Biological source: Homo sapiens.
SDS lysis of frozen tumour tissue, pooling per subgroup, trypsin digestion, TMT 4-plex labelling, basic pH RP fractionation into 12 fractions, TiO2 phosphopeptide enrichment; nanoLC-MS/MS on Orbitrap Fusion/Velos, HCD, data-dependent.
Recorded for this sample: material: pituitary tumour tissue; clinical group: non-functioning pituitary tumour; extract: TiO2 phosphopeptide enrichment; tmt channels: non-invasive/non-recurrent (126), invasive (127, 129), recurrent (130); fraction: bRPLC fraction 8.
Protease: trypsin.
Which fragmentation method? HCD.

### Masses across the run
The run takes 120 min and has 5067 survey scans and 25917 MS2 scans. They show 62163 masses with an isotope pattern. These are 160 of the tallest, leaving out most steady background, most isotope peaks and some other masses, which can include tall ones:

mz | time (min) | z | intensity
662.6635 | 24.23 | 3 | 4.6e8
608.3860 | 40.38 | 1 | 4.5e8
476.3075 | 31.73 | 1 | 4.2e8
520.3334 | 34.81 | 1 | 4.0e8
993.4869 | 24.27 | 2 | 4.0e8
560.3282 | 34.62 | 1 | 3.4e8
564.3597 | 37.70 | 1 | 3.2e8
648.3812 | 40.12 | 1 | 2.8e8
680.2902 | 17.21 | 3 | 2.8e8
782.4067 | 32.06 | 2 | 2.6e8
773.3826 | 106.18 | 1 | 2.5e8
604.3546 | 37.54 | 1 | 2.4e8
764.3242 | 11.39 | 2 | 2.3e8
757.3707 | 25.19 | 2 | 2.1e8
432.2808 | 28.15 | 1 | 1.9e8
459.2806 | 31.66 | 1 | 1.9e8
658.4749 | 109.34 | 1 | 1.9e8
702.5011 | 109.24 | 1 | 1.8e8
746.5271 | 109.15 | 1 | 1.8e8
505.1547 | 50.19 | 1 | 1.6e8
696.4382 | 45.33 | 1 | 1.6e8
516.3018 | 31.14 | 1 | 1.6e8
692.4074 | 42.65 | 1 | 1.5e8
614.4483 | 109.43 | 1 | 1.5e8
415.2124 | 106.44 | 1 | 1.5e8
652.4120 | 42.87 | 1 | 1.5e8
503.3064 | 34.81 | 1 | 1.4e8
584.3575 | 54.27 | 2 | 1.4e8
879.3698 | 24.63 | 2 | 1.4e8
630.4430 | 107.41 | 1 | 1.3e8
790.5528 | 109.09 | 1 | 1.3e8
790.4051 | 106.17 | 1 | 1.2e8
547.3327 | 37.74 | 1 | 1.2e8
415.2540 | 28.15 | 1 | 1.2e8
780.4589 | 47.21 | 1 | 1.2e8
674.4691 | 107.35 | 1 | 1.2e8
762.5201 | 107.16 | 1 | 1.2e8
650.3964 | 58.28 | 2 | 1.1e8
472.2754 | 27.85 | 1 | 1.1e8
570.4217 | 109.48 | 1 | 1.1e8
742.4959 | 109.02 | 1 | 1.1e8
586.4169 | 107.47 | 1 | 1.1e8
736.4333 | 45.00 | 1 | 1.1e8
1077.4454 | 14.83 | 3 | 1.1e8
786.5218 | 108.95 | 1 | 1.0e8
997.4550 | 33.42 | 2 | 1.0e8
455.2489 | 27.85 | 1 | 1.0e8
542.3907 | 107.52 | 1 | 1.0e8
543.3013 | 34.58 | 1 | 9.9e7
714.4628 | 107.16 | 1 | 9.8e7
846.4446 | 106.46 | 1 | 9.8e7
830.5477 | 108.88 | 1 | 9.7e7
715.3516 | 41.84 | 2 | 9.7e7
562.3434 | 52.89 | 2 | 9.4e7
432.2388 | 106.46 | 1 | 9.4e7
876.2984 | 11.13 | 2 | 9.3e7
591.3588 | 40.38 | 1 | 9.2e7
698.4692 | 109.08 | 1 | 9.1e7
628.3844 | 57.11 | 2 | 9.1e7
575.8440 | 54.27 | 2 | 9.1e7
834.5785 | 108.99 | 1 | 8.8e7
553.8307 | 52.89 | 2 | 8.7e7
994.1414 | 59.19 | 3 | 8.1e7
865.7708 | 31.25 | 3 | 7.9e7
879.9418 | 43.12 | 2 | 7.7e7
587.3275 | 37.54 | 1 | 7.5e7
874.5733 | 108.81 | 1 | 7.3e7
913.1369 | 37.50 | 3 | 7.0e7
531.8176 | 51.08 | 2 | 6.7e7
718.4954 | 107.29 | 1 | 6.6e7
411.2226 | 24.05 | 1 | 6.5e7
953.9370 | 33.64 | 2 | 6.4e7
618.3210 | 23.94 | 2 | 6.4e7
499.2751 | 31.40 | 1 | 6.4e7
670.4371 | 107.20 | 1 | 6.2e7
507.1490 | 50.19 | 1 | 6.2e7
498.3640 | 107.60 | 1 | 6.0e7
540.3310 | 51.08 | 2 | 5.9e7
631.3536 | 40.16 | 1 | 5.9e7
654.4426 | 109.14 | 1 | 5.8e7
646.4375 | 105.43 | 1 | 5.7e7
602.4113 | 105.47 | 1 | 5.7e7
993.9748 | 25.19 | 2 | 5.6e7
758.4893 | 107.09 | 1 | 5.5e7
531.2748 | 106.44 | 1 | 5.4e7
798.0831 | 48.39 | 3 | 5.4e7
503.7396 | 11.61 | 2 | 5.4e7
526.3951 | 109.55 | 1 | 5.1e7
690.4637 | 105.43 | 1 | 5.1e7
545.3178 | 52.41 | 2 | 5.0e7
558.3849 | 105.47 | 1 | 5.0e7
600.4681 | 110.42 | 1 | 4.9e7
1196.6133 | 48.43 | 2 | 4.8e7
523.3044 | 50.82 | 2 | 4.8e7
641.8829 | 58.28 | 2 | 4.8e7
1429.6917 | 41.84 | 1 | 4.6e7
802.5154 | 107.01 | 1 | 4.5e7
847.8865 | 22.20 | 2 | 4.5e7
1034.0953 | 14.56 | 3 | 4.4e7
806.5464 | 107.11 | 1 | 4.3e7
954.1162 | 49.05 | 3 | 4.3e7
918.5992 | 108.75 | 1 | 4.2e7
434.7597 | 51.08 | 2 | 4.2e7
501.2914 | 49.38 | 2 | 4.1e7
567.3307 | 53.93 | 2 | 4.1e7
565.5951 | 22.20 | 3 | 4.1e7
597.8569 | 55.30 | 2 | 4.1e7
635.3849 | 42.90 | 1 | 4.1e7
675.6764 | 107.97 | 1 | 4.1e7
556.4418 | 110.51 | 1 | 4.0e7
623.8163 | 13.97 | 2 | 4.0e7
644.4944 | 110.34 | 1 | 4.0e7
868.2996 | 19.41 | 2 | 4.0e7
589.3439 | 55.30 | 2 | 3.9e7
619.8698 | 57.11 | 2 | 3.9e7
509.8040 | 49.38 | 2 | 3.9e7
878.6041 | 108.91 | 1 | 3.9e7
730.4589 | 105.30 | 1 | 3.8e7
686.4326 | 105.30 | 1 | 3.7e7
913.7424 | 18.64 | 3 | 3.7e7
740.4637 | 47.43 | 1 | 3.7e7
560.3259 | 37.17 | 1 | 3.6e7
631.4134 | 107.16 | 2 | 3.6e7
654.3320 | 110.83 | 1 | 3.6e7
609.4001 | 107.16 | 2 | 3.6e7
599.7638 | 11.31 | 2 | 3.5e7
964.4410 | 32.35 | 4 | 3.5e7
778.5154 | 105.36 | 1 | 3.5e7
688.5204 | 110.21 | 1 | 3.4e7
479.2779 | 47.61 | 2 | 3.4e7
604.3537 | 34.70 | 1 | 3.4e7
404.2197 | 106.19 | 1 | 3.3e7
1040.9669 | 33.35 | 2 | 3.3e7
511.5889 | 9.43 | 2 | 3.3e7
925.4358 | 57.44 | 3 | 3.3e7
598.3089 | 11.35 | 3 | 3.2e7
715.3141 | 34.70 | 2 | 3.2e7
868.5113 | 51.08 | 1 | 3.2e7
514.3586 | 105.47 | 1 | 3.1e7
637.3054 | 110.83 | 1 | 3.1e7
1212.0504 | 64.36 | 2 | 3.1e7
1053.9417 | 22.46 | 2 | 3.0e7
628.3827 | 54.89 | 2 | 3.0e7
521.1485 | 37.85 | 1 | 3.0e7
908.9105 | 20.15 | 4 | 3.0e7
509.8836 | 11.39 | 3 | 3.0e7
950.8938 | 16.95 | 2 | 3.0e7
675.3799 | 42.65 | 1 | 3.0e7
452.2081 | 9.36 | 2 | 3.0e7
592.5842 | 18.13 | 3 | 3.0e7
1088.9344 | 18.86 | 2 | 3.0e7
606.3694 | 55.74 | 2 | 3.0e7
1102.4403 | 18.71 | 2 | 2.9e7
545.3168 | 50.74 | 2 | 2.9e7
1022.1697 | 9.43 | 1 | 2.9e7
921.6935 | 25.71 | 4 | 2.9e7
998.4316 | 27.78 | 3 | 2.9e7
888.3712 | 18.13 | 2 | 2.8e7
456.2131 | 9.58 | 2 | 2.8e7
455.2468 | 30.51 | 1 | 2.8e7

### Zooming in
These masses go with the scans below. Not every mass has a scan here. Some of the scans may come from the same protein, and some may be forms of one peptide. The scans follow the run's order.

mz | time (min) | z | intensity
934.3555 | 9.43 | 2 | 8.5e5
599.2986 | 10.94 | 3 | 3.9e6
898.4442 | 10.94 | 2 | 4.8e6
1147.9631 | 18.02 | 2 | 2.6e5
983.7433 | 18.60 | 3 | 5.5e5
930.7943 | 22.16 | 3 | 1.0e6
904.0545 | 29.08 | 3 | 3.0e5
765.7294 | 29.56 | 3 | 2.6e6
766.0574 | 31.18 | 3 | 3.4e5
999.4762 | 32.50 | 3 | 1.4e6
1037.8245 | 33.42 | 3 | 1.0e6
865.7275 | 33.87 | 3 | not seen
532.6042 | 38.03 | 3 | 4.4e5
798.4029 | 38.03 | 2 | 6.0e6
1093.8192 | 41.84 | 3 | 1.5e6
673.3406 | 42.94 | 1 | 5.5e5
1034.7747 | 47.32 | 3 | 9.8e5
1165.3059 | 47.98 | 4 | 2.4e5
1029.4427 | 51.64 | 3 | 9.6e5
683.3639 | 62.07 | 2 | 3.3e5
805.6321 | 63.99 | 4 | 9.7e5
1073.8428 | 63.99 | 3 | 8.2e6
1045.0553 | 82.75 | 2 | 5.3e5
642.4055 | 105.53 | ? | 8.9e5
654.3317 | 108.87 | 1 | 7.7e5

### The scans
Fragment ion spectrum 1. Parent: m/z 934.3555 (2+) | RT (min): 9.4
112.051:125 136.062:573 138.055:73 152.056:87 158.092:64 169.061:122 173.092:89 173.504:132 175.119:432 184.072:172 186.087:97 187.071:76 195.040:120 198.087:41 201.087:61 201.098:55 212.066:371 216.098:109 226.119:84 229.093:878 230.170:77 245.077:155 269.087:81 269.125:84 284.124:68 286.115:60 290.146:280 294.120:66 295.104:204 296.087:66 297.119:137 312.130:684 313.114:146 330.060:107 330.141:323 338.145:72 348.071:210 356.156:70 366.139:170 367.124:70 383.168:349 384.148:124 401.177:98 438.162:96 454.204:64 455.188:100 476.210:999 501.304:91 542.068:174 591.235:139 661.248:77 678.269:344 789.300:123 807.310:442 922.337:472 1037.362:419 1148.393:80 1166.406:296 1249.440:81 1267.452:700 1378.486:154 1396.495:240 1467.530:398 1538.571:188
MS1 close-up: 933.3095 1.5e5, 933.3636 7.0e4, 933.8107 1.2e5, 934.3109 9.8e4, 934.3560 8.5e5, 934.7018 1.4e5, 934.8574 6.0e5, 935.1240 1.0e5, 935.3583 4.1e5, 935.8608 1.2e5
Fragment assignments: y1 at 175.119 | y2 at 290.146 | y4 at 476.210 | y5 at 591.235 | y6 at 678.269 | y7 at 807.310 | y8 at 922.337 | y9 at 1037.362 | y10 at 1166.406 | y11 at 1267.452 | y12 at 1396.495 | y13 at 1467.530 | y14 at 1538.571 | b2 at 229.093 | b3 at 330.141 | b4 at 401.177 | y1-17 at 158.092 | y6-17 at 661.248 | y7-18 at 789.300 | y10-18 at 1148.393 | y11-18 at 1249.440 | y12-18 at 1378.486 | b2-17 at 212.066 | b3-18 at 312.130 | b3-17 at 313.114 | b4-18 at 383.168 | b4-17 at 384.148 | b5-18 at 454.204 | b5-17 at 455.188 | a2 at 201.098 | internal-GE-18 at 169.061 | internal-TA at 173.092 | internal-GE at 187.071 | internal-NT-18 at 198.087 | internal-AE at 201.087 | internal-NT at 216.098 | internal-ED at 245.077
Ranked matches: {"NNTAAETEDDESDGEDR": "99%"}
From: Nipped-B-like protein (NIPBL, Q6KC79)

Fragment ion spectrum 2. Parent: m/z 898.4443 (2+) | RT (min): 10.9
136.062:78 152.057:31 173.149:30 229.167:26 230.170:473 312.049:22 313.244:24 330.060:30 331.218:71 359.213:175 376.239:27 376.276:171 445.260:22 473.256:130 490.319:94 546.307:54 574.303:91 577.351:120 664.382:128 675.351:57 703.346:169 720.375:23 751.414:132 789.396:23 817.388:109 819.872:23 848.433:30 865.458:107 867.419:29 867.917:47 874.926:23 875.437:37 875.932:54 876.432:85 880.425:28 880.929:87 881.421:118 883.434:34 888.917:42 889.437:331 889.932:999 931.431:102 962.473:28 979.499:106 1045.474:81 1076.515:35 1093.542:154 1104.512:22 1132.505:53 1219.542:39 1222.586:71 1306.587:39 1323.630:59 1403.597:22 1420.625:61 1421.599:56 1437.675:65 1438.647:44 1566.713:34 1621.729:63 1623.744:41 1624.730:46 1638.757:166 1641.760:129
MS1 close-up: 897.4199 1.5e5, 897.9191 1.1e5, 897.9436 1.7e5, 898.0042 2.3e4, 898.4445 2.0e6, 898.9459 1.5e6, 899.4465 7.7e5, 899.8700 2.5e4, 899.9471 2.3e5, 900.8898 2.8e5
Fragment assignments: y1 at 376.276 | y2 at 490.319 | y3 at 577.351 | y4 at 664.382 | y5 at 751.414 | y6 at 865.458 | y7 at 979.499 | y8 at 1093.542 | y9 at 1222.586 | y10 at 1323.630 | y11 at 1437.675 | b1 at 359.213 | b2 at 473.256 | b3 at 574.303 | b4 at 703.346 | b5 at 817.388 | b6 at 931.431 | b7 at 1045.474 | b8 at 1132.505 | b9 at 1219.542 | b11 at 1420.625 | y6-17 at 848.433 | y7-17 at 962.473 | y8-17 at 1076.515 | b11-17 at 1403.597 | a1 at 331.218 | a2 at 445.260 | a3 at 546.307 | a4 at 675.351 | a5 at 789.396 | a8 at 1104.512 | parent-18^2+ at 889.437 | parent-17^2+ at 889.932 | tag ion at 230.170
Ranked matches: {"[TMT6plex]-ENTENNNSSSNK[TMT6plex]": "99%"}
From: Homeobox protein SIX1 (SIX1, Q15475)

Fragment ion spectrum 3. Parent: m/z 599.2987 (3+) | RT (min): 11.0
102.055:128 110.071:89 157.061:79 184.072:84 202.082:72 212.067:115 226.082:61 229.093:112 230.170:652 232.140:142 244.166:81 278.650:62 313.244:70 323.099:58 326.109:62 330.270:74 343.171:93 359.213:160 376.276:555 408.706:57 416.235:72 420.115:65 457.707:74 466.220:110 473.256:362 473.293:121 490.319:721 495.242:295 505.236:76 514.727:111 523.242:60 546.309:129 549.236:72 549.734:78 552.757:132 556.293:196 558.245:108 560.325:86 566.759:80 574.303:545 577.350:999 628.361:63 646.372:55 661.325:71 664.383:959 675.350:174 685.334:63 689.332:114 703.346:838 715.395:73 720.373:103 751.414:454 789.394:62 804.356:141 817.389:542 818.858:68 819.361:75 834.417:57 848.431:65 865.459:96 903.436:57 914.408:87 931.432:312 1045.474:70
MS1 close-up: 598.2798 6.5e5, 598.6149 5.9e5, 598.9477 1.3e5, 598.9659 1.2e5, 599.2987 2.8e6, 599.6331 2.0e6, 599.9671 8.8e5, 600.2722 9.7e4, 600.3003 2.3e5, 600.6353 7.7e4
Same neutral mass as scan 2, in a different charge state and at about the same time. The peaks in common include that scan's b6, b7, y1, y2, y3, y4, y5 and y6.
Fragment assignments: y1 at 376.276 | y2 at 490.319 | y3 at 577.350 | y4 at 664.383 | y5 at 751.414 | y6 at 865.459 | b1 at 359.213 | b2 at 473.256 | b3 at 574.303 | b4 at 703.346 | b5 at 817.389 | b6 at 931.432 | b7 at 1045.474 | y2-17 at 473.293 | y3-17 at 560.325 | y4-18 at 646.372 | y6-17 at 848.431 | b3-18 at 556.293 | b4-18 at 685.334 | b6-17 at 914.408 | a3 at 546.309 | a4 at 675.350 | a5 at 789.394 | a6 at 903.436 | internal-NS-18 at 184.072 | internal-NS at 202.082 | internal-NN at 229.093 | imm. E at 102.055 | tag ion at 230.170
Ranked matches: {"[TMT6plex]-ENTENNNSSSNK[TMT6plex]": "99%"}
From: Homeobox protein SIX1 (SIX1, Q15475)

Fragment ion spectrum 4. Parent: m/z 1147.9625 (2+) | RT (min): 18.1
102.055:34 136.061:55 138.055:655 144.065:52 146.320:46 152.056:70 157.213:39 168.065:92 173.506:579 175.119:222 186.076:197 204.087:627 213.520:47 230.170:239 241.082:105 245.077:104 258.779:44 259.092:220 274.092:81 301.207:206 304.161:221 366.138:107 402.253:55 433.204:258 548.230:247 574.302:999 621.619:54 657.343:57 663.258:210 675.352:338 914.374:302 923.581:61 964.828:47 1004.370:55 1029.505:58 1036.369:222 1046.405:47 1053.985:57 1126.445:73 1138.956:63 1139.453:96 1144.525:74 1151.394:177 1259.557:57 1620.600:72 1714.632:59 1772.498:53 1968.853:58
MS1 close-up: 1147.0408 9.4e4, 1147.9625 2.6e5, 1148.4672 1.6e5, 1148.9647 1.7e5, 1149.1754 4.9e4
Fragment assignments: y1 at 175.119 | y2 at 304.161 | y3 at 433.204 | y4 at 548.230 | y5 at 663.258 | y8 at 1036.369 | y9 at 1151.394 | b1 at 301.207 | b2 at 402.253 | b4 at 574.302 | b5 at 675.352 | b9 at 1029.505 | b10 at 1144.525 | b11 at 1259.557 | b5-18 at 657.343 | parent-18^2+ at 1138.956 | parent-17^2+ at 1139.453 | internal-EE-18 at 241.082 | internal-ED at 245.077 | internal-EE at 259.092 | imm. E at 102.055 | tag ion at 230.170
Ranked matches: {"[TMT6plex]-ATGDTPGAEDDEEDDDEER": "99%"}
From: C-Jun-amino-terminal kinase-interacting protein 1 (MAPK8IP1, Q9UQF2)

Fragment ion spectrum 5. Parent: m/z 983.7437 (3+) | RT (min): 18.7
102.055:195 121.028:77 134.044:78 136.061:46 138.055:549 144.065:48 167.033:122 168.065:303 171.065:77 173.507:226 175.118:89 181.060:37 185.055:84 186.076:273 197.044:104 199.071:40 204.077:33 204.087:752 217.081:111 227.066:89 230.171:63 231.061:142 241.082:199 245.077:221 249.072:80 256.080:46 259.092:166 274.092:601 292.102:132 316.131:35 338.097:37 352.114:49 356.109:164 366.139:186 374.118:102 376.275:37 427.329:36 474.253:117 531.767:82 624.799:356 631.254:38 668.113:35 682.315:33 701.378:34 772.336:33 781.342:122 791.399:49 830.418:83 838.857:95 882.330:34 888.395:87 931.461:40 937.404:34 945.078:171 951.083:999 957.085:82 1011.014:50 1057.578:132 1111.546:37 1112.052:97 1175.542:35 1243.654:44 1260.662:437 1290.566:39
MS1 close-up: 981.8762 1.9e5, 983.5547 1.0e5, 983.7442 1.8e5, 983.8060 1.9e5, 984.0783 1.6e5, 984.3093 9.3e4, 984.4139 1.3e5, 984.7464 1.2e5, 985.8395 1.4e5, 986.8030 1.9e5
Fragment assignments: y1 at 175.118 | y9 at 791.399 | y10^2+ at 474.253 | y11^2+ at 531.767 | y13^2+ at 624.799 | y14^2+ at 682.315 | b5 at 701.378 | b6 at 830.418 | b7 at 931.461 | b9 at 1175.542 | b10 at 1290.566 | y16-98^2+ at 781.342 | y17-98^2+ at 838.857 | parent-98^3+ at 951.083 | imm. E at 102.055 | tag ion at 230.171
Ranked matches: {"[TMT6plex]-NNTAAETEDDES[Phospho]DGEDRGGGTSGSLR": "90%"}
From: Nipped-B-like protein (NIPBL, Q6KC79)

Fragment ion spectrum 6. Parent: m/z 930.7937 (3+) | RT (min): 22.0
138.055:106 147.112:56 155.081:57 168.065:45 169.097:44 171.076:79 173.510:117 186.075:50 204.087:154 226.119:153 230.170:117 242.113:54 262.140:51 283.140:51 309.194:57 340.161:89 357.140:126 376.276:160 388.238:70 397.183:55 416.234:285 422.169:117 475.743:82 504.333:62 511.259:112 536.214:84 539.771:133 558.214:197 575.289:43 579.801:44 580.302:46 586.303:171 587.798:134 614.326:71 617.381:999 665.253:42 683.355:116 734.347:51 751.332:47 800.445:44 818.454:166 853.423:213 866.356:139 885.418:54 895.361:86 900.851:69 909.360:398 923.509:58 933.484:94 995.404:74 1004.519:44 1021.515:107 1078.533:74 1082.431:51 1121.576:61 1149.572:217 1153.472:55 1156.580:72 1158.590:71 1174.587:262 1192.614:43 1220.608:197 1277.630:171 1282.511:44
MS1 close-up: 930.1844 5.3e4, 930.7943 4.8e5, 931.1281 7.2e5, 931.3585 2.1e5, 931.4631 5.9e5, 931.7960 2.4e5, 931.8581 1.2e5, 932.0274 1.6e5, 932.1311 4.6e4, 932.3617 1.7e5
Fragment assignments: y16^2+ at 885.418 | b7 at 1021.515 | b8 at 1078.533 | b9 at 1149.572 | b10 at 1220.608 | y22-98^2+ at 1158.590 | a9 at 1121.576 | a10 at 1192.614
Ranked matches: {"[TMT6plex]-M[Oxidation]MLLSEAGAAEK[TMT6plex]TS[Phospho]GGGDGARAR": "40%", "[TMT6plex]-M[Oxidation]MLLSEAGAAEK[TMT6plex]T[Phospho]SGGGDGARAR": "15%"}
These differ only in where the modification sits.
From: Transcription factor-like 5 protein (TCFL5, Q9UL49), if the peptide is right

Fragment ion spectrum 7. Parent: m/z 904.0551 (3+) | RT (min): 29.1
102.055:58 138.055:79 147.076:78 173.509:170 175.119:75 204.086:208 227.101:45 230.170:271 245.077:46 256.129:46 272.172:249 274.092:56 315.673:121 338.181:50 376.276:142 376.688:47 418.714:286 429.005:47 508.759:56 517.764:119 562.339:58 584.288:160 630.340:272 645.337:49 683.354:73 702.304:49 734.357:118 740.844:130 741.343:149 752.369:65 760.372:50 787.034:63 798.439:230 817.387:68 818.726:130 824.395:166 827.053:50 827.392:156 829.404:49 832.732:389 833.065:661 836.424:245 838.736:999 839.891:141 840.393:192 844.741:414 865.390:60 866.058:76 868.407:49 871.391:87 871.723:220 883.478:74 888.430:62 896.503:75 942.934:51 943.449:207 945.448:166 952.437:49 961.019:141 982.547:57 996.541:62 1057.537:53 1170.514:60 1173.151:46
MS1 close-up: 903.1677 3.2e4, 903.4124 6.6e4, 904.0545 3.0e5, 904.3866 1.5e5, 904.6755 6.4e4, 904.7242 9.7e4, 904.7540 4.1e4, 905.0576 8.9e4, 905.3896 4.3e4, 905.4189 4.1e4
Fragment assignments: y1 at 175.119 | y2 at 338.181 | y5 at 752.369 | y5^2+ at 376.688 | b3 at 630.340 | b3^2+ at 315.673 | y5-18 at 734.357 | y12-98^2+ at 740.844 | y14-98^2+ at 839.891 | b5-98 at 836.424 | b5-98^2+ at 418.714 | b7-98^2+ at 517.764 | parent-98^3+ at 871.391 | imm. E at 102.055 | tag ion at 230.170 | y12-98^2+ M+1 at 741.343 | y14-98^2+ M+1 at 840.393 | parent-98^3+ M+1 at 871.723
Ranked matches: {"[TMT6plex]-ERDHS[Phospho]PTPSVFNS[Phospho]DEERYR": "50%", "[TMT6plex]-ERDHS[Phospho]PTPS[Phospho]VFNSDEERYR": "35%"}
These differ only in where the modification sits.
From: Pre-mRNA 3'-end-processing factor FIP1 (FIP1L1, Q6UN15)

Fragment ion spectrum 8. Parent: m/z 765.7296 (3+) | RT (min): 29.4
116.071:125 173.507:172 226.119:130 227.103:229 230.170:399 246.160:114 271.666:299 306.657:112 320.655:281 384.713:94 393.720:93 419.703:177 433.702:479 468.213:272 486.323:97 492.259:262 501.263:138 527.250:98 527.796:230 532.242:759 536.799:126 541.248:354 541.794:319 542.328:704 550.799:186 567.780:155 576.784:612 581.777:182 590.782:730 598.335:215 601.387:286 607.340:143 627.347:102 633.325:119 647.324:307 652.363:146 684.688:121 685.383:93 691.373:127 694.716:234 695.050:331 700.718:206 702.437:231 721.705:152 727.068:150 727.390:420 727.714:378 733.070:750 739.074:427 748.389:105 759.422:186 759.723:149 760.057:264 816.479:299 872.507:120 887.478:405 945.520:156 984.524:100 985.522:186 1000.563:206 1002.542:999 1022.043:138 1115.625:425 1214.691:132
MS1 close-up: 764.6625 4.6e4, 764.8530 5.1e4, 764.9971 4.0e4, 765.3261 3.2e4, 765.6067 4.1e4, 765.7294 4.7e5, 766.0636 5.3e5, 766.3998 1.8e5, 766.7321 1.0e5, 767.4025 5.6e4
Fragment assignments: y1 at 116.071 | y3 at 601.387 | y4 at 702.437 | y5 at 816.479 | y6 at 945.520 | y7 at 1002.542 | y8 at 1115.625 | y9 at 1214.691 | b3^2+ at 320.655 | b5^2+ at 433.702 | b7^2+ at 541.248 | b8^2+ at 590.782 | b9^2+ at 647.324 | y2-18 at 226.119 | y2-17 at 227.103 | y7-18 at 984.524 | y7-17 at 985.522 | b3-98 at 542.328 | b3-98^2+ at 271.666 | b5-98^2+ at 384.713 | b6-18^2+ at 468.213 | b7-98^2+ at 492.259 | b7-18^2+ at 532.242 | b8-98^2+ at 541.794 | b8-18^2+ at 581.777 | b9-98^2+ at 598.335 | b11-98^2+ at 691.373 | b12-98^2+ at 748.389 | parent-98^3+ at 733.070 | parent-18^3+ at 759.723 | parent-17^3+ at 760.057 | internal-K[TMT6plex]Q at 486.323 | tag ion at 230.170
Ranked matches: {"[TMT6plex]-SRS[Phospho]PESQVIGENTK[TMT6plex]QP": "80%", "[TMT6plex]-S[Phospho]RSPESQVIGENTK[TMT6plex]QP": "20%"}
These differ only in where the modification sits.
From: Isoform 2 of Zinc finger Ran-binding domain-containing protein 2 (ZRANB2, O95218-2)

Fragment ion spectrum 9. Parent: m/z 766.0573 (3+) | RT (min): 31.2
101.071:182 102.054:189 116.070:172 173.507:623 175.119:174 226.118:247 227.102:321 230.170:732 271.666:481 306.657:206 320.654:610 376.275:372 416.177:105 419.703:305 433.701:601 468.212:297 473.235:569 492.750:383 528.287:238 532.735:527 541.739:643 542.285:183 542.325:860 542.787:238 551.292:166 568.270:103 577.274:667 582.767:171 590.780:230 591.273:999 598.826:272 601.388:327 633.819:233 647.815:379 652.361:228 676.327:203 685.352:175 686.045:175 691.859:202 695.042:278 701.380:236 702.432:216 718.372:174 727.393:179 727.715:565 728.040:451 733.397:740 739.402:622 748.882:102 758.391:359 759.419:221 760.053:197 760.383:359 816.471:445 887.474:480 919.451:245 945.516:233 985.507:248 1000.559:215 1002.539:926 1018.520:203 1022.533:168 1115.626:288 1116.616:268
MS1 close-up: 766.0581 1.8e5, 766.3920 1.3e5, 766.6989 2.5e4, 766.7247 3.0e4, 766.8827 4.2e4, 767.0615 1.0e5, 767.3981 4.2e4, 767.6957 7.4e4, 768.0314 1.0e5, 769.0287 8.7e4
Fragment assignments: y1 at 116.070 | y3 at 601.388 | y4 at 702.432 | y5 at 816.471 | y6 at 945.516 | y7 at 1002.539 | y8 at 1115.626 | b3^2+ at 320.654 | b5^2+ at 433.701 | b7^2+ at 541.739 | b8^2+ at 591.273 | b9^2+ at 647.815 | b10^2+ at 676.327 | y2-18 at 226.118 | y2-17 at 227.102 | y7-17 at 985.507 | b3-98 at 542.325 | b3-98^2+ at 271.666 | b6-18^2+ at 468.212 | b7-98^2+ at 492.750 | b7-18^2+ at 532.735 | b8-98^2+ at 542.285 | b8-17^2+ at 582.767 | b9-98^2+ at 598.826 | b11-98^2+ at 691.859 | b12-98^2+ at 748.882 | b14-17^2+ at 1018.520 | parent-98^3+ at 733.397 | parent-18^3+ at 760.053 | parent-17^3+ at 760.383 | imm. Q at 101.071 | imm. E at 102.054 | tag ion at 230.170 | b8-98^2+ M+1 at 542.787
Ranked matches: {"[TMT6plex]-S[Phospho]RSPESQ[Deamidated]VIGENTK[TMT6plex]QP": "85%"}
From: Isoform 2 of Zinc finger Ran-binding domain-containing protein 2 (ZRANB2, O95218-2)

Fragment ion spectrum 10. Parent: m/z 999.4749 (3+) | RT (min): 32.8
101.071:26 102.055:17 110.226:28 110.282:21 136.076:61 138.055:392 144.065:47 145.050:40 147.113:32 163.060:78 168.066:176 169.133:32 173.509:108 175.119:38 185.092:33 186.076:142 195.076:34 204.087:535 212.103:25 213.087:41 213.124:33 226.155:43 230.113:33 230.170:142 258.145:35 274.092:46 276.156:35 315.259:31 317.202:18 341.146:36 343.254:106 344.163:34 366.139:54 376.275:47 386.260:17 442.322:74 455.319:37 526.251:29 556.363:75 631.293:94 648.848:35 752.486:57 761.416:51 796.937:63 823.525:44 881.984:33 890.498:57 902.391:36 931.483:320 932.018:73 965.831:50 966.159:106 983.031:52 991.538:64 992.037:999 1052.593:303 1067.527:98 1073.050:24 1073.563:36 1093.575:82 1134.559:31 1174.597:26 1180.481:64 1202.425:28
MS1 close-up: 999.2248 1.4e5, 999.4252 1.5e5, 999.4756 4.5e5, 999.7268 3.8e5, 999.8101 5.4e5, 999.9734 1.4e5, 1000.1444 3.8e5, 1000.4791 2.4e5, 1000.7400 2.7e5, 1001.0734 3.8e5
Fragment assignments: y1 at 175.119 | b1 at 343.254 | b2 at 442.322 | b4 at 556.363 | b6 at 752.486 | b7 at 823.525 | b10 at 1052.593 | a1 at 315.259 | oxonium HexNAc fragment at 138.055 | oxonium HexNAc fragment at 144.065 | oxonium HexNAc-2H2O at 168.066 | oxonium HexNAc-H2O at 186.076 | oxonium HexNAc at 204.087 | oxonium HexHexNAc at 366.139 | Y0^2+ at 890.498 | Y1^2+ at 992.037 | Y2^2+ at 1093.575 | Y3^2+ at 1174.597 | internal-DP-28 at 185.092 | internal-PN at 212.103 | internal-DP at 213.087 | internal-QT at 230.113 | imm. Q at 101.071 | tag ion at 230.170
Ranked matches: {"[TMT6plex]-LVGGPVAGGDPN[Glycan:HexNAc2Hex5]QTIR": "90%"}
From: Laminin subunit alpha-5 (LAMA5, O15230)

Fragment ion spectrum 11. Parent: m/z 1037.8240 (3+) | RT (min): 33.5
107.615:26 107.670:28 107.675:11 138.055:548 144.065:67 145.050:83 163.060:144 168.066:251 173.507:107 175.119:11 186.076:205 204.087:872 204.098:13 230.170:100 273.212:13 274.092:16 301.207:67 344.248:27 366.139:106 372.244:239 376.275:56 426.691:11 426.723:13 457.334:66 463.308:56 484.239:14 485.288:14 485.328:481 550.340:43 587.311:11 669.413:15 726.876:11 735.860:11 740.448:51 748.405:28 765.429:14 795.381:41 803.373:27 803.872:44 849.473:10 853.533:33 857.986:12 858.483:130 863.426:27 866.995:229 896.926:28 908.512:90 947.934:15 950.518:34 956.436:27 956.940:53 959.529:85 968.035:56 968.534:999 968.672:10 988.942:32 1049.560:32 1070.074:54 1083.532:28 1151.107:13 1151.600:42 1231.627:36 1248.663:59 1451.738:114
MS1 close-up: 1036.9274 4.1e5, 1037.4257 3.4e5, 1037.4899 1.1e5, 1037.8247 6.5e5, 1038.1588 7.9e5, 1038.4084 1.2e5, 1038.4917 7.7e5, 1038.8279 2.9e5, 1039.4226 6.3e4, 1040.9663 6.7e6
Fragment assignments: y1 at 376.275 | y2 at 463.308 | y3 at 550.340 | y5 at 765.429 | y9 at 1151.600 | y10 at 1248.663 | b1 at 301.207 | b2 at 372.244 | b3 at 485.328 | b5 at 669.413 | b6 at 740.448 | b7 at 853.533 | y5-17 at 748.405 | y6-17 at 863.426 | y10-17 at 1231.627 | a1 at 273.212 | a2 at 344.248 | a3 at 457.334 | oxonium HexNAc fragment at 138.055 | oxonium HexNAc fragment at 144.065 | oxonium HexNAc-2H2O at 168.066 | oxonium HexNAc-H2O at 186.076 | oxonium HexNAc at 204.087 | oxonium HexHexNAc at 366.139 | Y0^2+ at 866.995 | Y1^2+ at 968.534 | Y2^2+ at 1070.074 | Y3^2+ at 1151.107 | internal-PSALD at 484.239 | tag ion at 230.170
Ranked matches: {"[TMT6plex]-AAIPSALDTN[Glycan:HexNAc2Hex6]SSK[TMT6plex]": "90%"}
From: Galectin-3-binding protein (LGALS3BP, Q08380)

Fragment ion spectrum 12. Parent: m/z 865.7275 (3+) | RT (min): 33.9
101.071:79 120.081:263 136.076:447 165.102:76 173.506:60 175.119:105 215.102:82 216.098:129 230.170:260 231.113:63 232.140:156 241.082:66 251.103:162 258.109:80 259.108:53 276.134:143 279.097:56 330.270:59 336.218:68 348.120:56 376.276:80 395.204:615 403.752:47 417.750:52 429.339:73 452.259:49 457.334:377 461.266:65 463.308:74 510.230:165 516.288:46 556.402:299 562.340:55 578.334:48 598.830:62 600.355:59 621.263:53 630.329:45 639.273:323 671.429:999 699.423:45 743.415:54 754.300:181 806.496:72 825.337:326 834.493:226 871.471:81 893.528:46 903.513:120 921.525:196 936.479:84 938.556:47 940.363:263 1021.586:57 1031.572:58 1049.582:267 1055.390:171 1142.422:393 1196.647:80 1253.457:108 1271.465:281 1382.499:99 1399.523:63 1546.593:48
Fragment assignments: y1 at 175.119 | y2 at 232.140 | y3 at 395.204 | y4 at 510.230 | y5 at 639.273 | y6 at 754.300 | y7 at 825.337 | y8 at 940.363 | y9 at 1055.390 | y10 at 1142.422 | y11 at 1271.465 | y12 at 1399.523 | y13 at 1546.593 | b2 at 457.334 | b3 at 556.402 | b4 at 671.429 | b4^2+ at 336.218 | b5 at 834.493 | b5^2+ at 417.750 | b6 at 921.525 | b6^2+ at 461.266 | b7 at 1049.582 | b8 at 1196.647 | b8^2+ at 598.830 | y5-18 at 621.263 | y11-18 at 1253.457 | y12-17 at 1382.499 | b6-18 at 903.513 | b6-18^2+ at 452.259 | b7-18 at 1031.572 | b7-18^2+ at 516.288 | a1 at 330.270 | a2 at 429.339 | a5 at 806.496 | a6 at 893.528 | a7 at 1021.586 | internal-VD at 215.102 | internal-SQ at 216.098 | internal-YS at 251.103 | internal-QE at 258.109 | internal-QF at 276.134 | internal-DY at 279.097 | imm. Q at 101.071 | imm. F at 120.081 | imm. Y at 136.076 | tag ion at 230.170
Ranked matches: {"K[TMT6plex]VVDYSQFQESDDADEDYGR": "99%"}
From: Nuclear ubiquitous casein and cyclin-dependent kinase substrate 1 (NUCKS1, Q9H1E3)

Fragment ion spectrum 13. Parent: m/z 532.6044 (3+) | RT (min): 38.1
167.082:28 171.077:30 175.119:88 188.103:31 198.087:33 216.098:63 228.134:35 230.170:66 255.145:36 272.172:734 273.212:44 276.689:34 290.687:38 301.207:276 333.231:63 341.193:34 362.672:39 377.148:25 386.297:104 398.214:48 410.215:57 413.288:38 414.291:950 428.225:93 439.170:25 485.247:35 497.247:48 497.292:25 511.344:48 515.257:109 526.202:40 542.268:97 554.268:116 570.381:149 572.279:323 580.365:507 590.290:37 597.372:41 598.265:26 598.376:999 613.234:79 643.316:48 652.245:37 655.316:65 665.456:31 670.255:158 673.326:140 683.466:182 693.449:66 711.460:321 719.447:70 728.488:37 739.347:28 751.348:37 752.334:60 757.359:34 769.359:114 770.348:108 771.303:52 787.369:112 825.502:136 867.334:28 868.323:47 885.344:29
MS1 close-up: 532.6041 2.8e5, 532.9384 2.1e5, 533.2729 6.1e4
Fragment assignments: y1 at 175.119 | y2 at 272.172 | y3 at 439.170 | y4 at 526.202 | y5 at 613.234 | y6 at 670.255 | y7 at 771.303 | y8 at 885.344 | b1 at 301.207 | b2 at 414.291 | b3 at 511.344 | b4 at 598.376 | b5 at 711.460 | b6 at 825.502 | y2-17 at 255.145 | y3-98 at 341.193 | y4-98 at 428.225 | y5-98 at 515.257 | y6-98 at 572.279 | y6-18 at 652.245 | y7-98 at 673.326 | y7-18^2+ at 377.148 | y8-98 at 787.369 | y8-18 at 867.334 | y8-17 at 868.323 | b4-18 at 580.365 | b5-18 at 693.449 | a1 at 273.212 | a2 at 386.297 | a4 at 570.381 | a5 at 683.466 | internal-NT-28 at 188.103 | internal-NT-18 at 198.087 | internal-NT at 216.098 | internal-LN at 228.134 | tag ion at 230.170
Ranked matches: {"[TMT6plex]-ALPSLNTGSSS[Phospho]PR": "99%"}
From: TRAF-type zinc finger domain-containing protein 1 (TRAFD1, O14545)

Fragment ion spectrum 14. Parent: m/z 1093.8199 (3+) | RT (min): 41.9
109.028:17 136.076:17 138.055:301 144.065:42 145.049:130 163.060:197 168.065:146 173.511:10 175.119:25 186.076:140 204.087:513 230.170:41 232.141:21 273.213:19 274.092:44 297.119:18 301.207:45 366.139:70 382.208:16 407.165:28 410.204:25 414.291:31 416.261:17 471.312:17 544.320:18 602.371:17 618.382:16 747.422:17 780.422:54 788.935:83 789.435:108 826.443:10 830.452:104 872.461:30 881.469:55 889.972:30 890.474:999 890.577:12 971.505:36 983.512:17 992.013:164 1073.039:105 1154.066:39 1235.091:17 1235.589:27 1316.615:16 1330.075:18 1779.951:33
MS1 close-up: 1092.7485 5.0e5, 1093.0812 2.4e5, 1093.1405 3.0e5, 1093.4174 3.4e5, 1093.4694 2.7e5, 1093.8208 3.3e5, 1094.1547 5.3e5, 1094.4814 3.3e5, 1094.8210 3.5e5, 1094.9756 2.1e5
Fragment assignments: y1 at 175.119 | y2 at 232.141 | y4 at 416.261 | y5 at 544.320 | y8 at 830.452 | b1 at 301.207 | b2 at 414.291 | b3 at 471.312 | b4 at 618.382 | b5 at 747.422 | a1 at 273.213 | oxonium HexNAc fragment at 138.055 | oxonium HexNAc fragment at 144.065 | oxonium HexNAc-2H2O at 168.065 | oxonium HexNAc-H2O at 186.076 | oxonium HexNAc at 204.087 | oxonium HexHexNAc at 366.139 | Y0^2+ at 788.935 | Y1^2+ at 890.474 | Y2^2+ at 992.013 | Y3^2+ at 1073.039 | Y4^2+ at 1154.066 | Y5^2+ at 1235.091 | Y1 at 1779.951 | tag ion at 230.170 | Y0^2+ M+1 at 789.435 | Y5^2+ M+1 at 1235.589
Ranked matches: {"[TMT6plex]-ALGFEN[Glycan:HexNAc2Hex8]ATQALGR": "90%"}
From: Galectin-3-binding protein (LGALS3BP, Q08380)

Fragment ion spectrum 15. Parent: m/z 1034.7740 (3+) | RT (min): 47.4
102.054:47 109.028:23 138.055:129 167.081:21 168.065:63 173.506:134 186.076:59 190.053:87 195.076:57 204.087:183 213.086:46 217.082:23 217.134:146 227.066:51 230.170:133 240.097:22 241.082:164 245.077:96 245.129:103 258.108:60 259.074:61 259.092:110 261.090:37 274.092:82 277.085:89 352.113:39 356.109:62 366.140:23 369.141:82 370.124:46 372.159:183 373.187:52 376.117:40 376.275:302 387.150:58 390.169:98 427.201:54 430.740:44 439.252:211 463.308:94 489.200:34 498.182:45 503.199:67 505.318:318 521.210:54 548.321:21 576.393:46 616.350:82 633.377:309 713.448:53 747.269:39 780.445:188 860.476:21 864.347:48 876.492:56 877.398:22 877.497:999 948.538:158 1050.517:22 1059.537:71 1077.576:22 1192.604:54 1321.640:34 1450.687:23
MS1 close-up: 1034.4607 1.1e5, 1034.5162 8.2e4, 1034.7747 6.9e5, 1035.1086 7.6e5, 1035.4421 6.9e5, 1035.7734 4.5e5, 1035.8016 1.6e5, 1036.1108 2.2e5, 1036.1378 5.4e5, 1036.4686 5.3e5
Fragment assignments: y1 at 376.275 | y2 at 505.318 | y3 at 633.377 | y4 at 780.445 | y5 at 877.497 | y5^2+ at 439.252 | y6 at 948.538 | y7 at 1077.576 | y8 at 1192.604 | y9 at 1321.640 | y10 at 1450.687 | b2 at 277.085 | b3 at 390.169 | b4 at 521.210 | b7 at 864.347 | y3-17 at 616.350 | y5-17 at 860.476 | y5-17^2+ at 430.740 | b2-64 at 213.086 | b2-18 at 259.074 | b3-18 at 372.159 | b4-18 at 503.199 | b6-18 at 747.269 | a1 at 102.054 | internal-SE at 217.082 | internal-PF-28 at 217.134 | internal-ED-18 at 227.066 | internal-EQ-18 at 240.097 | internal-EE-18 at 241.082 | internal-ED at 245.077 | internal-PF at 245.129 | internal-EQ at 258.108 | internal-EE at 259.092 | internal-ME at 261.090 | internal-EEQ-18 at 369.141 | internal-PFQ at 373.187 | internal-MED at 376.117 | internal-EEQ at 387.150 | internal-LMED at 489.200 | tag ion at 230.170
Ranked matches: {"EM[Oxidation]LMEDVGSEEEQEEEDEAPFQEK[TMT6plex]": "99%"}
From: Nuclear ubiquitous casein and cyclin-dependent kinase substrate 1 (NUCKS1, Q9H1E3)

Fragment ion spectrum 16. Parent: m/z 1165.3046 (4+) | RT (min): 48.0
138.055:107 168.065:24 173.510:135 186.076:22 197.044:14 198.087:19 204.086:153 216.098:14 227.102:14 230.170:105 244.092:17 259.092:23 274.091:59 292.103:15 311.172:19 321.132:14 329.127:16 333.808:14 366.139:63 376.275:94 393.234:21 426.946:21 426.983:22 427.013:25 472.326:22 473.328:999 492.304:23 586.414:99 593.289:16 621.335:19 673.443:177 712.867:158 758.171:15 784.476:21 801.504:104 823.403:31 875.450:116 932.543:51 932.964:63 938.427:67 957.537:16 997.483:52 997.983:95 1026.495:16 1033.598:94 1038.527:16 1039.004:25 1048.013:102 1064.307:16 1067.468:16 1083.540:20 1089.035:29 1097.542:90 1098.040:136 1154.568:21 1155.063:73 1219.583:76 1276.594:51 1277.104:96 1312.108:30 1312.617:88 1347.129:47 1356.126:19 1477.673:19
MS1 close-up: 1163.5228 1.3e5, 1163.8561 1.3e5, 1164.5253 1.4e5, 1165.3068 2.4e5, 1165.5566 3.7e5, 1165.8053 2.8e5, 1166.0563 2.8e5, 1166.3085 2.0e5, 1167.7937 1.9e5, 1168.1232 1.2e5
Fragment assignments: y1 at 376.275 | y2 at 473.328 | y3 at 586.414 | y4 at 673.443 | y5 at 801.504 | y6 at 932.543 | y7 at 1033.598 | b1 at 393.234 | b2 at 492.304 | b5 at 823.403 | b6 at 938.427 | b7 at 1067.468 | b8^2+ at 712.867 | b11^2+ at 875.450 | b12^2+ at 932.964 | b13^2+ at 997.483 | b14^2+ at 1048.013 | b15^2+ at 1097.542 | b16^2+ at 1154.568 | b18^2+ at 1276.594 | b19^2+ at 1312.108 | y5-17 at 784.476 | b14-18^2+ at 1039.004 | b15-17^2+ at 1089.035 | b20-17^2+ at 1347.129 | internal-QS-18 at 198.087 | internal-QS at 216.098 | internal-NE at 244.092 | tag ion at 230.170 | b13^2+ M+1 at 997.983 | b15^2+ M+1 at 1098.040 | b18^2+ M+1 at 1277.104 | b19^2+ M+1 at 1312.617
Ranked matches: {"[TMT6plex]-YVESDDEK[TMT6plex]PLDDETVNEDASNENSENDITMQSLPK[TMT6plex]": "99%"}
From: Transcriptional regulator ATRX (ATRX, P46100)

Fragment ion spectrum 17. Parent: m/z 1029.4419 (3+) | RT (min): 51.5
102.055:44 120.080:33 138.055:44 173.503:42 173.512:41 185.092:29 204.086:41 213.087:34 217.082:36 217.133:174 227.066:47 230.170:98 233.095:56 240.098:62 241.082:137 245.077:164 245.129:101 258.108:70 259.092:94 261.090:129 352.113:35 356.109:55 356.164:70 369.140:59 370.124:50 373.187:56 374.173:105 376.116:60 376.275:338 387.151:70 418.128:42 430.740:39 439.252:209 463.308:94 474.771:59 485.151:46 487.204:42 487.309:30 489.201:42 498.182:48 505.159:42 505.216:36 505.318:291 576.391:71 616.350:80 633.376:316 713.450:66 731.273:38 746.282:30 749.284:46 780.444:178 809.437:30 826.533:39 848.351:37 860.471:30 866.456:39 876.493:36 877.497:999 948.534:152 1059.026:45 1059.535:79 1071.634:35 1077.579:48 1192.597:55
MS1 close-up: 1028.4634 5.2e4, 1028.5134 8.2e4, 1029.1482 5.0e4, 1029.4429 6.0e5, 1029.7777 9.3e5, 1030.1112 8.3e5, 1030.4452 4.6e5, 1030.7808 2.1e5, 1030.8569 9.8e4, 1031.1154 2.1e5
Against scan 15, the neutral mass is about 16.00 Da lighter. Shared peaks include scan 15's y2, y3, y4, y5, y5^2+, y6, y7 and y8. Shifted by that mass: that scan's b2 to 261.090, b3 to 374.173, b4 to 505.216, b7 to 848.351.
Fragment assignments: y1 at 376.275 | y2 at 505.318 | y3 at 633.376 | y4 at 780.444 | y5 at 877.497 | y5^2+ at 439.252 | y6 at 948.534 | y6^2+ at 474.771 | y7 at 1077.579 | y8 at 1192.597 | b2 at 261.090 | b3 at 374.173 | b4 at 505.216 | b6 at 749.284 | b7 at 848.351 | y2-18 at 487.309 | y3-17 at 616.350 | y5-17 at 860.471 | y5-17^2+ at 430.740 | b3-18 at 356.164 | b4-18 at 487.204 | b6-18 at 731.273 | a1 at 102.055 | a2 at 233.095 | internal-SE at 217.082 | internal-PF-28 at 217.133 | internal-ED-18 at 227.066 | internal-EQ-18 at 240.098 | internal-EE-18 at 241.082 | internal-ED at 245.077 | internal-PF at 245.129 | internal-EQ at 258.108 | internal-EE at 259.092 | internal-EEQ-18 at 369.140 | internal-PFQ at 373.187 | internal-MED at 376.116 | internal-EEQ at 387.151 | internal-LMED at 489.201 | imm. F at 120.080 | tag ion at 230.170
Ranked matches: {"EMLMEDVGSEEEQEEEDEAPFQEK[TMT6plex]": "99%"}
From: Nuclear ubiquitous casein and cyclin-dependent kinase substrate 1 (NUCKS1, Q9H1E3)

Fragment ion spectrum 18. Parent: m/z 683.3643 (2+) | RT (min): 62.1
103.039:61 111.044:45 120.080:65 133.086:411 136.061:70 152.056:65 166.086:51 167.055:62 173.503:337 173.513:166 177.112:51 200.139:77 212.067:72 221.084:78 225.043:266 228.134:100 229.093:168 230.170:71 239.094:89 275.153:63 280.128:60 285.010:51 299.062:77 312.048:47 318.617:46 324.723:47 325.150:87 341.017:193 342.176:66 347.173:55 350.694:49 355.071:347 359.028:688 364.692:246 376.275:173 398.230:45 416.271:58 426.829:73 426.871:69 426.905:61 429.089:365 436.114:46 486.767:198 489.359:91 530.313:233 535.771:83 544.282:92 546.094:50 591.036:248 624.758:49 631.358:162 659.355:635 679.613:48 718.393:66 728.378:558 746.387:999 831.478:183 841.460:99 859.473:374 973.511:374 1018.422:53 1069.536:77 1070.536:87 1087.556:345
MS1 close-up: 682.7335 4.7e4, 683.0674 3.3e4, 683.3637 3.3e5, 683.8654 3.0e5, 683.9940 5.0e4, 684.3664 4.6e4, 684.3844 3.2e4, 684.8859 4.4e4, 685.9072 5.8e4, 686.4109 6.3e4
Fragment assignments: y1 at 166.086 | b2 at 416.271 | b3 at 530.313 | b4 at 659.355 | b5 at 746.387 | b6 at 859.473 | b7 at 973.511 | b8 at 1087.556 | b5-18 at 728.378 | b6-18 at 841.460 | b8-18 at 1069.536 | b8-17 at 1070.536 | a4 at 631.358 | a5 at 718.393 | a6 at 831.478 | internal-LNN at 342.176 | imm. F at 120.080 | tag ion at 230.170
Ranked matches: {"[TMT6plex]-SVNESLNNLF": "99%"}
From: Clathrin heavy chain 1 (CLTC, Q00610)

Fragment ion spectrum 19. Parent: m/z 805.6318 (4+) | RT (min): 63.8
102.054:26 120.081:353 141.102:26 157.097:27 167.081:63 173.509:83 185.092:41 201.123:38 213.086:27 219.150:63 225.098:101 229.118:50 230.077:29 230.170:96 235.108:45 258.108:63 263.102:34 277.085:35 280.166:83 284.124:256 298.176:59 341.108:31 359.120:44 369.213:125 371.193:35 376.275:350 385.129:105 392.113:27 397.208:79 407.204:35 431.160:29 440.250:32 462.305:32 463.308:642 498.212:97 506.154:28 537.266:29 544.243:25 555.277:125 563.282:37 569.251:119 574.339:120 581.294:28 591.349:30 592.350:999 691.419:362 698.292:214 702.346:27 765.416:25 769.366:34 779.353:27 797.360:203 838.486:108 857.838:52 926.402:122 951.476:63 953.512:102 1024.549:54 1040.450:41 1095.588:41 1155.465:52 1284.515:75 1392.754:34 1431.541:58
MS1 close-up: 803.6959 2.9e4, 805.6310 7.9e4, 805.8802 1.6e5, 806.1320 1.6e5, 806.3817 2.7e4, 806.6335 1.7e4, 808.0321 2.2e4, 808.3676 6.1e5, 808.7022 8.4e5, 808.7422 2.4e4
Fragment assignments: y1 at 376.275 | y2 at 463.308 | y3 at 592.350 | y4 at 691.419 | y5 at 838.486 | y6 at 953.512 | y7 at 1024.549 | y8 at 1095.588 | y11 at 1392.754 | b2 at 225.098 | b3 at 385.129 | b4 at 498.212 | b5 at 569.251 | b6 at 698.292 | b7 at 797.360 | b8 at 926.402 | b9 at 1040.450 | b10 at 1155.465 | b11 at 1284.515 | b12 at 1431.541 | b15^2+ at 857.838 | y3-18 at 574.339 | b7-18 at 779.353 | a7 at 769.366 | internal-PS-28 at 157.097 | internal-PS-18 at 167.081 | internal-PS at 185.092 | internal-SL at 201.123 | internal-EV at 229.118 | internal-ND at 230.077 | internal-DF-28 at 235.108 | internal-AAD at 258.108 | internal-DF at 263.102 | internal-EM[Oxidation] at 277.085 | internal-LPS-18 at 280.166 | internal-PAD at 284.124 | internal-LPS at 298.176 | internal-END-18 at 341.108 | internal-END at 359.120 | internal-PSLA at 369.213 | internal-LAAD at 371.193 | internal-DEM[Oxidation] at 392.113 | internal-PADL at 397.208 | internal-M[Oxidation]PAD at 431.160 | internal-PSLAA at 440.250 | internal-NDEM[Oxidation] at 506.154 | internal-PSLAAD at 555.277 | internal-PADLPS at 581.294 | imm. E at 102.054 | imm. F at 120.081 | tag ion at 230.170
Ranked matches: {"SHC[Carbamidomethyl]IAEVENDEM[Oxidation]PADLPSLAADFVESK[TMT6plex]": "95%"}
From: Albumin (ALB, P02768)

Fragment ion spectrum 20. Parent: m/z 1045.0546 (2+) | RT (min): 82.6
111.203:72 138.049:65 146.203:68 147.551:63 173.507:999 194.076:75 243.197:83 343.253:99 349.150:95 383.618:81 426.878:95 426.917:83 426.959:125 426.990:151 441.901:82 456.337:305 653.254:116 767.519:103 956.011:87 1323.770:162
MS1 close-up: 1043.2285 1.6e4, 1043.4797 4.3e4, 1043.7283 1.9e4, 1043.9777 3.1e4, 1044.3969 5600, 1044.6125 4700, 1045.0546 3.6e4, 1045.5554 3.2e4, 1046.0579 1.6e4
Fragment assignments: y6 at 653.254 | b1 at 343.253 | b2 at 456.337 | b5 at 767.519 | b10 at 1323.770
Ranked matches: {"[TMT6plex]-IIPTLEEGLQLPS[Phospho]PTAT": "75%", "[TMT6plex]-IIPTLEEGLQLPSPT[Phospho]AT": "10%"}
These differ only in where the modification sits.
From: Heterogeneous nuclear ribonucleoprotein K (HNRNPK, P61978)

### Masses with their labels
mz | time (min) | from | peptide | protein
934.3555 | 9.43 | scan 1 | NNTAAETEDDESDGEDR | NIPBL
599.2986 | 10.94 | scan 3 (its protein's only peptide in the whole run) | [TMT6plex]-ENTENNNSSSNK[TMT6plex] | SIX1 (rests on one peptide)
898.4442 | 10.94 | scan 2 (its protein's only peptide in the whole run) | [TMT6plex]-ENTENNNSSSNK[TMT6plex] | SIX1 (rests on one peptide)
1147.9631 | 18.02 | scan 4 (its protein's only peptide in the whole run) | [TMT6plex]-ATGDTPGAEDDEEDDDEER | MAPK8IP1 (rests on one peptide)
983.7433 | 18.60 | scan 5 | [TMT6plex]-NNTAAETEDDES[Phospho]DGEDRGGGTSGSLR | NIPBL
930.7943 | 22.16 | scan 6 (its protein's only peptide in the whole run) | [TMT6plex]-M[Oxidation]MLLSEAGAAEK[TMT6plex]TS[Phospho]GGGDGARAR (only a guess) | TCFL5, if the peptide is right (rests on one peptide)
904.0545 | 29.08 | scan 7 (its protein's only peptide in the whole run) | [TMT6plex]-ERDHS[Phospho]PTPSVFNS[Phospho]DEERYR (site uncertain) | FIP1L1 (rests on one peptide)
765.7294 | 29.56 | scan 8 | [TMT6plex]-SRS[Phospho]PESQVIGENTK[TMT6plex]QP (site uncertain) | ZRANB2
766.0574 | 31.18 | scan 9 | [TMT6plex]-S[Phospho]RSPESQ[Deamidated]VIGENTK[TMT6plex]QP | ZRANB2
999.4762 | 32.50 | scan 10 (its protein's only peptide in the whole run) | [TMT6plex]-LVGGPVAGGDPN[Glycan:HexNAc2Hex5]QTIR | LAMA5 (rests on one peptide)
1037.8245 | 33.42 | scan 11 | [TMT6plex]-AAIPSALDTN[Glycan:HexNAc2Hex6]SSK[TMT6plex] | LGALS3BP
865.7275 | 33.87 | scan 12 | K[TMT6plex]VVDYSQFQESDDADEDYGR | NUCKS1
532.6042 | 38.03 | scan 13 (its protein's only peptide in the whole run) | [TMT6plex]-ALPSLNTGSSS[Phospho]PR | TRAFD1 (rests on one peptide)
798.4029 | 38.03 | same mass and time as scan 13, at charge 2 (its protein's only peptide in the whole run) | [TMT6plex]-ALPSLNTGSSS[Phospho]PR | TRAFD1 (rests on one peptide)
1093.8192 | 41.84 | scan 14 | [TMT6plex]-ALGFEN[Glycan:HexNAc2Hex8]ATQALGR | LGALS3BP
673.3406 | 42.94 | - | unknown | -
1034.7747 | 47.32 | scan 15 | EM[Oxidation]LMEDVGSEEEQEEEDEAPFQEK[TMT6plex] | NUCKS1
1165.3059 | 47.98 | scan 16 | [TMT6plex]-YVESDDEK[TMT6plex]PLDDETVNEDASNENSENDITMQSLPK[TMT6plex] | ATRX
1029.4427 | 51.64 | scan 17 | EMLMEDVGSEEEQEEEDEAPFQEK[TMT6plex] | NUCKS1
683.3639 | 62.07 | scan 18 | [TMT6plex]-SVNESLNNLF | CLTC
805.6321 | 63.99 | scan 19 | SHC[Carbamidomethyl]IAEVENDEM[Oxidation]PADLPSLAADFVESK[TMT6plex] | ALB
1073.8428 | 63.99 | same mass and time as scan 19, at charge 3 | SHC[Carbamidomethyl]IAEVENDEM[Oxidation]PADLPSLAADFVESK[TMT6plex] | ALB
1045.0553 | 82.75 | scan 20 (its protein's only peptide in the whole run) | [TMT6plex]-IIPTLEEGLQLPS[Phospho]PTAT (site uncertain) | HNRNPK (rests on one peptide)
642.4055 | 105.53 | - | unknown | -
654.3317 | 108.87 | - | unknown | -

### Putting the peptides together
- Scans 1 and 5: 2 peptides of Nipped-B-like protein (NIPBL, Q6KC79). These scans cover residues 2661-2686 of its 2804 residues.
- Scans 11 and 14: 2 peptides of Galectin-3-binding protein (LGALS3BP, Q08380). These scans cover residues 64-76 and 542-554 of its 585 residues.
- Scans 12, 15 and 17: 2 peptides of Nuclear ubiquitous casein and cyclin-dependent kinase substrate 1 (NUCKS1, Q9H1E3). These scans cover residues 9-28 and 105-128 of its 243 residues.